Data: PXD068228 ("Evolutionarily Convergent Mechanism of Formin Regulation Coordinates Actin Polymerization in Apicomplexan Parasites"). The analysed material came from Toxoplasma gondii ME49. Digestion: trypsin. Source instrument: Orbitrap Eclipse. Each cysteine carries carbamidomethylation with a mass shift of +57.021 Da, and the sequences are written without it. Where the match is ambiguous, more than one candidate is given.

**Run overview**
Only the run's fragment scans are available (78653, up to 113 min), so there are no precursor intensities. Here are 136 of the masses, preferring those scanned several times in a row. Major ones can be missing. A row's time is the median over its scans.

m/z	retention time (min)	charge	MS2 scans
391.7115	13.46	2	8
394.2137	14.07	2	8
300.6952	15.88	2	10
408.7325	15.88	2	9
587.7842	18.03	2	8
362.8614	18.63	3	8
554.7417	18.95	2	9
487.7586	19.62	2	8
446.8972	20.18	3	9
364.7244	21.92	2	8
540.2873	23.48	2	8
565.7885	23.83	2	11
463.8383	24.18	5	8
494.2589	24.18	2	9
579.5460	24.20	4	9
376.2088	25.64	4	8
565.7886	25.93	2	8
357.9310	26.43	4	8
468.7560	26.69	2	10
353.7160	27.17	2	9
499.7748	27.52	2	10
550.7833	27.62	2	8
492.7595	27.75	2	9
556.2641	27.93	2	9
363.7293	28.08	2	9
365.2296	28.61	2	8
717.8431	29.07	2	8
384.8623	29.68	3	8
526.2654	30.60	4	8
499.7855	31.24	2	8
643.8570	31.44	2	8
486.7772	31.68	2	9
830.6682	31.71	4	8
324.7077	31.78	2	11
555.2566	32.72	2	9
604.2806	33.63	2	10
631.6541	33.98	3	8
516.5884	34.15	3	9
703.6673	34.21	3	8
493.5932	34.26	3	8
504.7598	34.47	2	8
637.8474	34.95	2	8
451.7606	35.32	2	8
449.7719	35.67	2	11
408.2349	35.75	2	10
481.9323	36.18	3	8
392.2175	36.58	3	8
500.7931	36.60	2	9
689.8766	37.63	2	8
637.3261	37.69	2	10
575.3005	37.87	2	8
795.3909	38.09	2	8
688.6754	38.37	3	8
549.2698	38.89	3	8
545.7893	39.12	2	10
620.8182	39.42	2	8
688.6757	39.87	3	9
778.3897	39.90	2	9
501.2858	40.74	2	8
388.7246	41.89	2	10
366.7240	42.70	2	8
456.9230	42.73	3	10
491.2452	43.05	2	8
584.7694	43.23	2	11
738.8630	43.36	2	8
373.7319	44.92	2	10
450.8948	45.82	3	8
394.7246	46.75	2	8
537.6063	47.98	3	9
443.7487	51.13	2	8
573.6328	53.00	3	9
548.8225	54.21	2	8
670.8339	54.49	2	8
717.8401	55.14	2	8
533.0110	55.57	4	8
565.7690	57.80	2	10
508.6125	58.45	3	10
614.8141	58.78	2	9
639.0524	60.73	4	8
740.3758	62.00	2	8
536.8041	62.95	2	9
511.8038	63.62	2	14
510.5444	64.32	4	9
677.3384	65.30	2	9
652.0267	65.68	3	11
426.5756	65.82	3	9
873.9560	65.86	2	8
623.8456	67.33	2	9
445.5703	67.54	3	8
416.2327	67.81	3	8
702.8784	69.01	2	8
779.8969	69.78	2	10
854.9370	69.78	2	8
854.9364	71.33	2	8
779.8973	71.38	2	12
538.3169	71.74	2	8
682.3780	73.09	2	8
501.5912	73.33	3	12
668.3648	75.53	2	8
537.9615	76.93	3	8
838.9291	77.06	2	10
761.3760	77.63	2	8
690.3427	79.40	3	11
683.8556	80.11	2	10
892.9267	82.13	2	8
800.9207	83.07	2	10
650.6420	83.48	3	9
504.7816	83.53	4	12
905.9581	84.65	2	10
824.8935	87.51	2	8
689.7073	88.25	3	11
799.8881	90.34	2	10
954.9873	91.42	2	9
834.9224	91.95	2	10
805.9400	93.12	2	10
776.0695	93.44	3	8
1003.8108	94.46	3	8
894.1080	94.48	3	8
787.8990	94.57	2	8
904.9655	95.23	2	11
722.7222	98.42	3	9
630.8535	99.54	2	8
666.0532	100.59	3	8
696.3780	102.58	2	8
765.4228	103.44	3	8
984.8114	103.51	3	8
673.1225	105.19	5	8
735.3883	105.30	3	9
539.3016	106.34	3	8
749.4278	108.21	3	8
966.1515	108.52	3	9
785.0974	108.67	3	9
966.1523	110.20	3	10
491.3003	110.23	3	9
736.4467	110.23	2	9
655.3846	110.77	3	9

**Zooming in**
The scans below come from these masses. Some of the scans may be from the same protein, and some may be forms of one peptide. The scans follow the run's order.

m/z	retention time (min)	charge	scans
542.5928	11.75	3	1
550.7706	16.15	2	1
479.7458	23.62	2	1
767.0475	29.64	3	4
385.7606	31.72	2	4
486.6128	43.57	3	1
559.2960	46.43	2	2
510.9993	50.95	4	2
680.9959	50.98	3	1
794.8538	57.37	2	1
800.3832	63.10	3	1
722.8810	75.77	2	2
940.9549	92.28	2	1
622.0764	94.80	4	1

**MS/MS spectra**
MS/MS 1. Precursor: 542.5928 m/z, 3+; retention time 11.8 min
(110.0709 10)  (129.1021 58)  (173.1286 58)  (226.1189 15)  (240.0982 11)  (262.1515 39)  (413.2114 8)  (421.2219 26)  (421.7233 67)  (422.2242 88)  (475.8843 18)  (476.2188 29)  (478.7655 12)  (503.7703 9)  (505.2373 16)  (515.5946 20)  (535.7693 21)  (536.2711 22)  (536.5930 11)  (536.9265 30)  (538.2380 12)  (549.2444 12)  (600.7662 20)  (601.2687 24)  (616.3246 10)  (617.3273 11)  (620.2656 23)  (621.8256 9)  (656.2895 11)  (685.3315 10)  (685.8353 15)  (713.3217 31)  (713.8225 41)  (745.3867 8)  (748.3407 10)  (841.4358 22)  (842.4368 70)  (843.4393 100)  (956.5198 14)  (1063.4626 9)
Fragment ions:
m/z 110.07: imm H
m/z 173.13: a2
m/z 262.15: y2
m/z 475.88: y13 3+
m/z 476.22: y13 3+ iso1
m/z 505.24: y5
m/z 549.24: int(PQHAD)
m/z 600.77: y11 2+
m/z 601.27: y11 2+ iso1
m/z 616.32: b6-H2O
m/z 620.27: y6
m/z 713.32: y13 2+
m/z 713.82: y13 2+ iso1
m/z 1063.46: y10
Peptide: SLPQHADEKDGADSR - 90%

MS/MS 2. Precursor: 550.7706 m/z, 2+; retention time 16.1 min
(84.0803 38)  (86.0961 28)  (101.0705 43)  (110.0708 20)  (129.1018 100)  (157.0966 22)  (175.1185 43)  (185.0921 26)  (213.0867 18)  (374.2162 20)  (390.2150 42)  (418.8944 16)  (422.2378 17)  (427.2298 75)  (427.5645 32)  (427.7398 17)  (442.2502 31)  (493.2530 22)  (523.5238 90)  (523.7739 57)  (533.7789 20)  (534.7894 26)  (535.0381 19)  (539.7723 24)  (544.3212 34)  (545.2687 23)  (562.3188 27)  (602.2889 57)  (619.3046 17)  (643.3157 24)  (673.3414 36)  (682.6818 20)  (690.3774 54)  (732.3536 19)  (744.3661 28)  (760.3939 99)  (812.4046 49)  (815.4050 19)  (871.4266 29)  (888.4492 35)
Fragment ions:
m/z 86.10: imm L/I
m/z 101.07: imm Q
m/z 175.12: y1
m/z 185.09: a2
m/z 213.09: b2
m/z 374.22: y3
m/z 493.25: y9 2+
m/z 544.32: y5
m/z 760.39: y7
m/z 871.43: y8-NH3
m/z 888.45: y8
Peptide: DPQSEGLAQR - 99%

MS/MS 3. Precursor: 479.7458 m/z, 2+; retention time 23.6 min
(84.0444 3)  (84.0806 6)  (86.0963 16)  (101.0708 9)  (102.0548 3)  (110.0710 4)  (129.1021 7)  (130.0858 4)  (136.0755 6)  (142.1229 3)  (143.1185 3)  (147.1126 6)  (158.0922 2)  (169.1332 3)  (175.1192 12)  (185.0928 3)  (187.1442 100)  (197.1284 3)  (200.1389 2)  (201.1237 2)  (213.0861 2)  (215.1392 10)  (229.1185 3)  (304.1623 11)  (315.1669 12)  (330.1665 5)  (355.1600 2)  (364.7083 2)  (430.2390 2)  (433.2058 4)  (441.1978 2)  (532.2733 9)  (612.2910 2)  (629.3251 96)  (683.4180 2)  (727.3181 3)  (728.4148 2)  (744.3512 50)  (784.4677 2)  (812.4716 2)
Fragment ions:
m/z 84.04: imm E-H2O
m/z 86.10: imm L/I
m/z 102.05: imm E
m/z 158.09: y1-NH3
m/z 175.12: y1
m/z 185.09: int(DP-CO)
m/z 187.14: a2
m/z 197.13: b2-H2O
m/z 201.12: int(ID-CO)
m/z 213.09: int(DP)
m/z 215.14: b2
m/z 229.12: int(ID)
m/z 304.16: y2
m/z 315.17: y5 2+
m/z 330.17: b3
m/z 433.21: y3
m/z 441.20: int(DPVE)
m/z 532.27: y4
m/z 629.33: y5
m/z 744.35: y6
Peptide: TIDPVEER - 99%

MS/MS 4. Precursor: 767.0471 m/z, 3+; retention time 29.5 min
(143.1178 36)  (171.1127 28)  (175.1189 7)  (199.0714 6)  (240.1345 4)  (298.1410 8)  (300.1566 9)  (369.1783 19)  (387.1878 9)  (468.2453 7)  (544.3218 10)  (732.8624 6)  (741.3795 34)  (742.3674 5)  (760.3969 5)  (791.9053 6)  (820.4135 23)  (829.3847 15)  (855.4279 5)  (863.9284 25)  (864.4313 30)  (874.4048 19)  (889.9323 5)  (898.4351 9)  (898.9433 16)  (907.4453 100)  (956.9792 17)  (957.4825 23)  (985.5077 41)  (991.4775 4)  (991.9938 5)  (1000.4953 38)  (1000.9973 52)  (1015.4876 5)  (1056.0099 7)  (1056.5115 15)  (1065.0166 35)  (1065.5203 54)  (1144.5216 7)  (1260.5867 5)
Against scan 2, the neutral mass is about 1198.59 Da heavier. Shared peaks include that scan's y1, y5 and y7.
Fragment ions:
m/z 143.12: a2
m/z 171.11: b2
m/z 175.12: y1
m/z 300.16: b3
m/z 369.18: b4-H2O
m/z 387.19: b4
m/z 468.25: b5-H2O
m/z 544.32: y5
m/z 732.86: y13-NH3 2+
m/z 741.38: y13 2+
m/z 760.40: y7
m/z 791.91: y14 2+
m/z 820.41: y15 2+
m/z 863.93: y16 2+
m/z 864.43: y16 2+ iso1
m/z 898.44: y17-H2O 2+
m/z 898.94: y17-H2O 2+ iso1
m/z 907.45: y17 2+
m/z 956.98: y18 2+
m/z 957.48: y18 2+ iso1
m/z 985.51: y9
m/z 1000.50: y19 2+
m/z 1001.00: y19 2+ iso1
m/z 1056.01: y20-H2O 2+
m/z 1056.51: y20-NH3 2+
m/z 1065.02: y20 2+
m/z 1065.52: y20 2+ iso1
Peptide: AVESVSSGTPQRDPQSEGLAQR - 99%

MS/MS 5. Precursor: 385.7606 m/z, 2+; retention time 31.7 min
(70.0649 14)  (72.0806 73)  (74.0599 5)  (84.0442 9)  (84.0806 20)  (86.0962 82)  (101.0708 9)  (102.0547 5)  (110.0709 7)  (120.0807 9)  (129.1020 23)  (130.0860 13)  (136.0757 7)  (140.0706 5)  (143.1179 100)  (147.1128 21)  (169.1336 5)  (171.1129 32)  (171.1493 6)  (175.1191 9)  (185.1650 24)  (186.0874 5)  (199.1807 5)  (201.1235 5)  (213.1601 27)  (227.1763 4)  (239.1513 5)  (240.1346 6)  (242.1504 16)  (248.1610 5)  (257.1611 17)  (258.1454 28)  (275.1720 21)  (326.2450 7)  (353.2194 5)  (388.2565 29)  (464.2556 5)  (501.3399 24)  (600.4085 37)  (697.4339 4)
Fragment ions:
m/z 72.08: imm V
m/z 84.04: imm Q-NH3
m/z 84.08: imm K-NH3
m/z 86.10: imm L/I
m/z 101.07: imm Q
m/z 129.10: y1-H2O
m/z 130.09: y1-NH3
m/z 143.12: a2
m/z 147.11: y1
m/z 171.11: b2
m/z 185.17: int(VL-CO)
m/z 199.18: int(LL-CO)
m/z 213.16: int(VL)
m/z 227.18: int(LL)
m/z 242.15: int(LQ)
m/z 257.16: y2-H2O
m/z 258.15: y2-NH3
m/z 275.17: y2
m/z 326.25: int(VLL)
m/z 388.26: y3
m/z 501.34: y4
m/z 600.41: y5
Peptide: AVVLLQK - 99%

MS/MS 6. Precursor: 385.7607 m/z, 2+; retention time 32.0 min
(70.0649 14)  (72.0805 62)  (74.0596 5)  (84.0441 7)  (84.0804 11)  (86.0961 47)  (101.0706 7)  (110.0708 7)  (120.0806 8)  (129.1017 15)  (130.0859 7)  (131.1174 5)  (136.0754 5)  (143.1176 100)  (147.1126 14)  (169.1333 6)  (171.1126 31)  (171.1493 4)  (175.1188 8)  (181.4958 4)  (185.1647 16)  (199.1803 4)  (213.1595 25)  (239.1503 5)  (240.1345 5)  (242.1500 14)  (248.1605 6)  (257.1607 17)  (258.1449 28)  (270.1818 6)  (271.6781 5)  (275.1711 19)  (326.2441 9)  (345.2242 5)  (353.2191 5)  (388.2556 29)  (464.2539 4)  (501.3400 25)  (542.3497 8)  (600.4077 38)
The same precursor as scan 5 and at about the same time. Recurring here: that scan's b2, y1, y2, y3, y4 and y5.
Fragment ions:
m/z 72.08: imm V
m/z 84.04: imm Q-NH3
m/z 84.08: imm K-NH3
m/z 86.10: imm L/I
m/z 101.07: imm Q
m/z 129.10: y1-H2O
m/z 130.09: y1-NH3
m/z 143.12: a2
m/z 147.11: y1
m/z 171.11: b2
m/z 185.16: int(VL-CO)
m/z 213.16: int(VL)
m/z 242.15: int(LQ)
m/z 257.16: y2-H2O
m/z 258.14: y2-NH3
m/z 270.18: b3
m/z 275.17: y2
m/z 326.24: int(VLL)
m/z 388.26: y3
m/z 501.34: y4
m/z 600.41: y5
Peptide: AVVLLQK - 99%

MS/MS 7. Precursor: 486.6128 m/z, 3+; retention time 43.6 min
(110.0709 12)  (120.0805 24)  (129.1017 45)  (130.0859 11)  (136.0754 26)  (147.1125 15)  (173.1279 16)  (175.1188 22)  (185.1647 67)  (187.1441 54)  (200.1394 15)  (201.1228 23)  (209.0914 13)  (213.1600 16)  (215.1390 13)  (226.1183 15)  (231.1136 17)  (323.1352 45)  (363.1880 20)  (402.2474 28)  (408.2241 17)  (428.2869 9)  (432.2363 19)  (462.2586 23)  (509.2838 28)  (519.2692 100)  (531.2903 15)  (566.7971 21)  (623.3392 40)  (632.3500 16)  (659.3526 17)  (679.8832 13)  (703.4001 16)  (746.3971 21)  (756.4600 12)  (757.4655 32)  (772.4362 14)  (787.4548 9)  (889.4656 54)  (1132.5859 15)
Fragment ions:
m/z 129.10: y1-H2O
m/z 130.09: y1-NH3
m/z 147.11: y1
m/z 185.16: a2
m/z 213.16: b2
m/z 363.19: y3
m/z 462.26: y4
m/z 509.28: y9 2+
m/z 566.80: y10 2+
m/z 623.34: y11 2+
m/z 679.88: y12 2+
m/z 703.40: y6
m/z 889.47: y8
m/z 1132.59: y10
Peptide: VILDKGELQVSEK - 99%

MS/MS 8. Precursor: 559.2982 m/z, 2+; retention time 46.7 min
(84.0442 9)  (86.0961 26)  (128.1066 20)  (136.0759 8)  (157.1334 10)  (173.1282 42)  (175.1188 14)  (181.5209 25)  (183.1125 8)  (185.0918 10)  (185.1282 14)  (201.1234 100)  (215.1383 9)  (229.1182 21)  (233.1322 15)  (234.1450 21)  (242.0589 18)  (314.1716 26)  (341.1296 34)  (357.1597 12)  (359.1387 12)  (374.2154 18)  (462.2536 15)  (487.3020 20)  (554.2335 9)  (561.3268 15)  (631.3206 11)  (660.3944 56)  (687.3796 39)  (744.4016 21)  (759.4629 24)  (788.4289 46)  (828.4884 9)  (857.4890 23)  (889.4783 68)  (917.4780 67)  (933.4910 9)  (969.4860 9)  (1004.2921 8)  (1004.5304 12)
Fragment ions:
m/z 84.04: imm E-H2O
m/z 86.10: imm L/I
m/z 175.12: y1
m/z 201.12: a2
m/z 229.12: b2
m/z 314.17: int(EAL)
m/z 374.22: y3
m/z 487.30: y4
m/z 687.38: y6
m/z 788.43: y7
m/z 889.48: y8
Peptide: DITTEALAQR - 99%

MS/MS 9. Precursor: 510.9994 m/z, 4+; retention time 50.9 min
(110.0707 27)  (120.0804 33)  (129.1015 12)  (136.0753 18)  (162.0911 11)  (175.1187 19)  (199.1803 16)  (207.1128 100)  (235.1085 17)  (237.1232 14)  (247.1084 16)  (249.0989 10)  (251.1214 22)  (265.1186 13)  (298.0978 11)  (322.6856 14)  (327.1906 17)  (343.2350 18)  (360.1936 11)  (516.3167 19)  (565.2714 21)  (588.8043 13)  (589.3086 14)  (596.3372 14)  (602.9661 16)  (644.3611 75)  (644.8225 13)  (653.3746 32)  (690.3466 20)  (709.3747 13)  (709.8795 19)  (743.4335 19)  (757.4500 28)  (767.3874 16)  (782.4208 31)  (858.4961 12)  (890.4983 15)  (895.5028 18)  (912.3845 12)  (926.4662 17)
Fragment ions:
m/z 110.07: imm H
m/z 120.08: imm F
m/z 175.12: y1
m/z 207.11: a2
m/z 235.11: b2
m/z 298.10: int(CH)
m/z 327.19: y5 2+
m/z 516.32: y4
m/z 565.27: y14 3+
m/z 602.97: y15 3+
m/z 653.37: y5
m/z 690.35: y12-NH3 2+
m/z 767.39: y13 2+
m/z 782.42: y6
m/z 895.50: y7
Peptide: SFICHQCGGVIEHEVLR - 99%

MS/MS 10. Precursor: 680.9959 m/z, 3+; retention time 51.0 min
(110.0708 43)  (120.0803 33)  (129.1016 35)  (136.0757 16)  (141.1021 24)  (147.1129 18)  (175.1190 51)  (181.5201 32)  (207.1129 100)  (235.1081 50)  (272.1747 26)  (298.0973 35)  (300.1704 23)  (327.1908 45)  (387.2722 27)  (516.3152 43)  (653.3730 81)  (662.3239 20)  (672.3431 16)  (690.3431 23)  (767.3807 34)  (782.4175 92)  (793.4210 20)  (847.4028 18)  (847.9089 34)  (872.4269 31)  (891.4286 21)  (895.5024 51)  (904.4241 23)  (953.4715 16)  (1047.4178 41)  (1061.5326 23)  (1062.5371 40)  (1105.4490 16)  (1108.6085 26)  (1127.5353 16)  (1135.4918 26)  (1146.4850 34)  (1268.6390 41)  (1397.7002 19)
Same neutral mass as scan 9, at another charge and at about the same time. Recurring here: scan 9's b2, y1, y4, y5, y5 2+, y6, y7 and y13 2+.
Fragment ions:
m/z 110.07: imm H
m/z 120.08: imm F
m/z 175.12: y1
m/z 207.11: a2
m/z 235.11: b2
m/z 298.10: int(CH)
m/z 327.19: y5 2+
m/z 387.27: y3
m/z 516.32: y4
m/z 653.37: y5
m/z 690.34: y12-NH3 2+
m/z 767.38: y13 2+
m/z 782.42: y6
m/z 847.40: y14 2+
m/z 847.91: y14 2+ iso1
m/z 895.50: y7
m/z 1047.42: b9
m/z 1108.61: y10
m/z 1146.49: b10
m/z 1268.64: y11
Peptide: SFICHQCGGVIEHEVLR - 99%

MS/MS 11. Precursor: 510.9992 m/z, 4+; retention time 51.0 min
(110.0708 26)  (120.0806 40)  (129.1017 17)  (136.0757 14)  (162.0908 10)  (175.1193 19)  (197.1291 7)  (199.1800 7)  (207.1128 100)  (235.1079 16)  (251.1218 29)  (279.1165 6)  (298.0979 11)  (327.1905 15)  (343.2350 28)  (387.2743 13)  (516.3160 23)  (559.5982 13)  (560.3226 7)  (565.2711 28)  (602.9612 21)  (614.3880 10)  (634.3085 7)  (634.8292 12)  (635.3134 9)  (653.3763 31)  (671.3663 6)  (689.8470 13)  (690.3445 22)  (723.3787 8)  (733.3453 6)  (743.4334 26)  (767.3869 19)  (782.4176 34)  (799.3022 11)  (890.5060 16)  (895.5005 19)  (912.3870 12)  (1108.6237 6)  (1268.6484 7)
The same precursor as scan 9 and at about the same time. Recurring here: that scan's y4, y5, y5 2+, y6, y7, y13 2+, y14 3+ and y15 3+.
Fragment ions:
m/z 110.07: imm H
m/z 120.08: imm F
m/z 175.12: y1
m/z 207.11: a2
m/z 235.11: b2
m/z 298.10: int(CH)
m/z 327.19: y5 2+
m/z 387.27: y3
m/z 516.32: y4
m/z 565.27: y14 3+
m/z 602.96: y15 3+
m/z 634.83: y11 2+
m/z 653.38: y5
m/z 689.85: y12-H2O 2+
m/z 690.34: y12-NH3 2+
m/z 767.39: y13 2+
m/z 782.42: y6
m/z 895.50: y7
m/z 1108.62: y10
m/z 1268.65: y11
Peptide: SFICHQCGGVIEHEVLR - 99%
Another precursor seems to contribute: MFETAVPVK/2 at m/z 511.27, with b2 279.12, y3 343.24, y6 614.39, y7 743.43, y8 890.51

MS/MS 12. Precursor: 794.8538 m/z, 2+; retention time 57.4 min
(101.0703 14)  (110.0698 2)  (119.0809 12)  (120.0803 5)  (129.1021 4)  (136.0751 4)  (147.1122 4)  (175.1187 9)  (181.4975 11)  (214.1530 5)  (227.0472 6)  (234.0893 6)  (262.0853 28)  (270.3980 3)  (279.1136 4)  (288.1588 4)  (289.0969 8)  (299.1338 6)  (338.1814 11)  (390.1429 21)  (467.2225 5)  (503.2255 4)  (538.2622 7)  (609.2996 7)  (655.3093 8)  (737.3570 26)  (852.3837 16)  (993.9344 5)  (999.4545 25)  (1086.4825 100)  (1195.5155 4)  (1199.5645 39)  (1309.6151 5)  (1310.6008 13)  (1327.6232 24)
Fragment ions:
m/z 101.07: imm Q
m/z 120.08: imm F
m/z 136.08: imm Y
m/z 175.12: y1
m/z 234.09: a2
m/z 262.09: b2
m/z 289.10: int(CQ)
m/z 338.18: y2
m/z 390.14: b3
m/z 467.22: y3
m/z 503.23: b4
m/z 538.26: y4
m/z 609.30: y5
m/z 655.31: y11-H2O 2+
m/z 737.36: y6
m/z 852.38: y7
m/z 999.45: y8
m/z 1086.48: y9
m/z 1199.56: y10
m/z 1309.62: y11-H2O
m/z 1310.60: y11-NH3
m/z 1327.62: y11
Peptide: TCQISFDQAAEYR - 99%

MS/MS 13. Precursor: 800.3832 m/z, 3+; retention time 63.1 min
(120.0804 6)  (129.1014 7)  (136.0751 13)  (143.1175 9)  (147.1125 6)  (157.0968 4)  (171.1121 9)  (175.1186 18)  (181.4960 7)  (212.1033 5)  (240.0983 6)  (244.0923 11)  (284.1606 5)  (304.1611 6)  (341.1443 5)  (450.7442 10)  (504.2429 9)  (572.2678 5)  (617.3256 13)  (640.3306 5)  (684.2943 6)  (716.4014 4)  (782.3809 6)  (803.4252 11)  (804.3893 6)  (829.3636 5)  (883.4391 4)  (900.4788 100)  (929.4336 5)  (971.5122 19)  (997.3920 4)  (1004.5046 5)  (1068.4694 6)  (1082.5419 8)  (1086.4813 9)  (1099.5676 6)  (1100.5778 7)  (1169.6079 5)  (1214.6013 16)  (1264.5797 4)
Fragment ions:
m/z 143.12: a2
m/z 171.11: b2
m/z 175.12: y1
m/z 244.09: int(DQ)
m/z 284.16: int(PSV)
m/z 304.16: y2
m/z 450.74: y8 2+
m/z 504.24: y4
m/z 572.27: b6
m/z 617.33: y5
m/z 716.40: y6
m/z 803.43: y7
m/z 829.36: b9
m/z 883.44: y8-NH3
m/z 900.48: y8
m/z 971.51: y9
m/z 1068.47: b11-H2O
m/z 1082.54: y10-NH3
m/z 1086.48: b11
m/z 1099.57: y10
m/z 1100.58: y10 iso1
m/z 1214.60: y11
Peptide: AVDQGTAADEQVDQAPSVLAEER - 99%

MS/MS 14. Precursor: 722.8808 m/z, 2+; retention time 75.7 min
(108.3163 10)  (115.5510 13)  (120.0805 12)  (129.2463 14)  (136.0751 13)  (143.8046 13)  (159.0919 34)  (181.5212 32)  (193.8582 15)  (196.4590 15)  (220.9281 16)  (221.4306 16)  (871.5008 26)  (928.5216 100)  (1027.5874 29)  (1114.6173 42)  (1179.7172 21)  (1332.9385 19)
Fragment ions:
m/z 159.09: imm W
m/z 871.50: y9
m/z 928.52: y10
m/z 1027.59: y11
m/z 1114.62: y12
Peptide: GSWSVGGLALSSPAR - 90%

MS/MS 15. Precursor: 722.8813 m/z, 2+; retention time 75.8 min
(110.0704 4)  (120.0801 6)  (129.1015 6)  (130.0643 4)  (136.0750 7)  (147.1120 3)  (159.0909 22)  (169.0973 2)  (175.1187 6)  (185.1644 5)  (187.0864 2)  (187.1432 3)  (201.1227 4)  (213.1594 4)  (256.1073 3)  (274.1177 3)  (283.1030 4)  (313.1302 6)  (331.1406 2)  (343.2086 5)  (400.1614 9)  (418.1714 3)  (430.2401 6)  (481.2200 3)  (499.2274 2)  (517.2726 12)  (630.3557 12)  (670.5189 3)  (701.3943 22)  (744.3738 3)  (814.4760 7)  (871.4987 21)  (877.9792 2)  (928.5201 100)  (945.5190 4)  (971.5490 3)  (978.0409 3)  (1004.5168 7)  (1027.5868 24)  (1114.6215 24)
The same precursor as scan 14 and at about the same time. Recurring here: scan 14's y9, y10, y11 and y12.
Fragment ions:
m/z 159.09: imm W
m/z 169.10: int(PA)
m/z 175.12: y1
m/z 201.12: int(LS)
m/z 256.11: int(SW-H2O)
m/z 274.12: int(SW)
m/z 313.13: b3-H2O
m/z 331.14: b3
m/z 343.21: y3
m/z 400.16: b4-H2O
m/z 418.17: b4
m/z 430.24: y4
m/z 499.23: b5-H2O
m/z 517.27: y5
m/z 630.36: y6
m/z 701.39: y7
m/z 744.37: b8
m/z 814.48: y8
m/z 871.50: y9
m/z 928.52: y10
m/z 1027.59: y11
m/z 1114.62: y12
Peptide: GSWSVGGLALSSPAR - 99%

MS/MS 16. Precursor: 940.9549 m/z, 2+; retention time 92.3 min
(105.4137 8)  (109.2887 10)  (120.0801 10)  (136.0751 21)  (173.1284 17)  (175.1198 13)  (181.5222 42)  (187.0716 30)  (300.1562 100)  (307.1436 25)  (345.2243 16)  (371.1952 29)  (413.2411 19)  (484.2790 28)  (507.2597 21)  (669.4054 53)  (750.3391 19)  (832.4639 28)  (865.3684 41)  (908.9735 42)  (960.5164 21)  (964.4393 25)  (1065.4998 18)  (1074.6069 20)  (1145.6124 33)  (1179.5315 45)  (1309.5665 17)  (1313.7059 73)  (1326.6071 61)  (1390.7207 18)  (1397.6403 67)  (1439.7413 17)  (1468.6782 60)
Fragment ions:
m/z 120.08: imm F
m/z 187.07: b2
m/z 300.16: b3
m/z 307.14: y2
m/z 413.24: b4
m/z 484.28: b5
m/z 507.26: y4
m/z 750.34: y6
m/z 865.37: y7
m/z 964.44: y8
m/z 1065.50: y9
m/z 1179.53: y10
m/z 1309.57: y11-NH3
m/z 1326.61: y11
m/z 1397.64: y12
m/z 1468.68: y13
Peptide: DALLAAFNTVDQDSICK - 99%

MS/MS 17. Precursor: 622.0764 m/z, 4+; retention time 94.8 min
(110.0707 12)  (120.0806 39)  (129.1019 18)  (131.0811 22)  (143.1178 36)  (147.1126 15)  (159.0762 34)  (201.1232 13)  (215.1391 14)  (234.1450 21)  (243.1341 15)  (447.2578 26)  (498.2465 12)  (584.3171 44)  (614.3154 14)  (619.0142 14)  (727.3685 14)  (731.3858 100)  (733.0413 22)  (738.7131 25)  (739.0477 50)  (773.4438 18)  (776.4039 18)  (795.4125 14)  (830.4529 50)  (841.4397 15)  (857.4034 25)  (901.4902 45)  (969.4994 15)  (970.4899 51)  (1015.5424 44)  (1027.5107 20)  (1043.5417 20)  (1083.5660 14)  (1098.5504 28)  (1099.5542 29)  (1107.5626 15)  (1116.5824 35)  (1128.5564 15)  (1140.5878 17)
Fragment ions:
m/z 110.07: imm H
m/z 120.08: imm F
m/z 129.10: y1-H2O
m/z 131.08: a2
m/z 147.11: y1
m/z 159.08: b2
m/z 215.14: int(IE-CO)
m/z 234.15: y2
m/z 243.13: int(IE)
m/z 447.26: y4
m/z 498.25: int(VFHN)
m/z 584.32: y5
m/z 614.32: y11-NH3 2+
m/z 619.01: y16 3+
m/z 727.37: b13-NH3 2+
m/z 731.39: y6
m/z 738.71: y19 3+
m/z 739.05: y19 3+ iso1
m/z 776.40: y20 3+
m/z 795.41: y21 3+
m/z 830.45: y7
m/z 901.49: y8
m/z 1015.54: y9
m/z 1099.55: y10-NH3
m/z 1107.56: y19 2+
m/z 1116.58: y10
m/z 1128.56: b10
Peptide: TGIEDDLREVLQTNAVFHNVSK - 90%

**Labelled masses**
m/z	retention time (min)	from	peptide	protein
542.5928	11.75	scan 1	SLPQHADEKDGADSR	rRNA metabolism protein, SBDS family protein (S8GNT1)
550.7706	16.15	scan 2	DPQSEGLAQR	rRNA metabolism protein, SBDS family protein (S8GNT1)
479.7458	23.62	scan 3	TIDPVEER	rRNA metabolism protein, SBDS family protein (S8GNT1)
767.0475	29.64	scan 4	AVESVSSGTPQRDPQSEGLAQR	rRNA metabolism protein, SBDS family protein (S8GNT1)
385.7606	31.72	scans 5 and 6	AVVLLQK	rRNA metabolism protein, SBDS family protein (S8GNT1)
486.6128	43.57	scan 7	VILDKGELQVSEK	rRNA metabolism protein, SBDS family protein (S8GNT1)
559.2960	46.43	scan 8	DITTEALAQR	Uncharacterized protein (S8FZH9)
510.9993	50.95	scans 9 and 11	SFICHQCGGVIEHEVLR	rRNA metabolism protein, SBDS family protein (S8GNT1)
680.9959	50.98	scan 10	SFICHQCGGVIEHEVLR	rRNA metabolism protein, SBDS family protein (S8GNT1)
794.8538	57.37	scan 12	TCQISFDQAAEYR	rRNA metabolism protein, SBDS family protein (S8GNT1)
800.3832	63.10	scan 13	AVDQGTAADEQVDQAPSVLAEER	Uncharacterized protein (S8FZH9)
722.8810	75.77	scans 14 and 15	GSWSVGGLALSSPAR	rRNA metabolism protein, SBDS family protein (S8GNT1)
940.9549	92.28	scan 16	DALLAAFNTVDQDSICK	rRNA metabolism protein, SBDS family protein (S8GNT1)
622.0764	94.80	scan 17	TGIEDDLREVLQTNAVFHNVSK	rRNA metabolism protein, SBDS family protein (S8GNT1)

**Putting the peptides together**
- Scans 1, 2, 3, 4, 5, 6, 7, 9, 10, 11, 12, 14, 15, 16 and 17: 11 peptides of rRNA metabolism protein, SBDS family protein (TGME49_202470, S8GNT1). These scans cover residues 41-62, 69-98, 157-163, 191-207, 247-268, 370-384, 493-507, 584-591 and 675-687 of its 735 residues.
- Scans 8 and 13: 2 peptides of Uncharacterized protein (TGME49_219170, S8FZH9). These scans cover residues 8-40 of its 305 residues.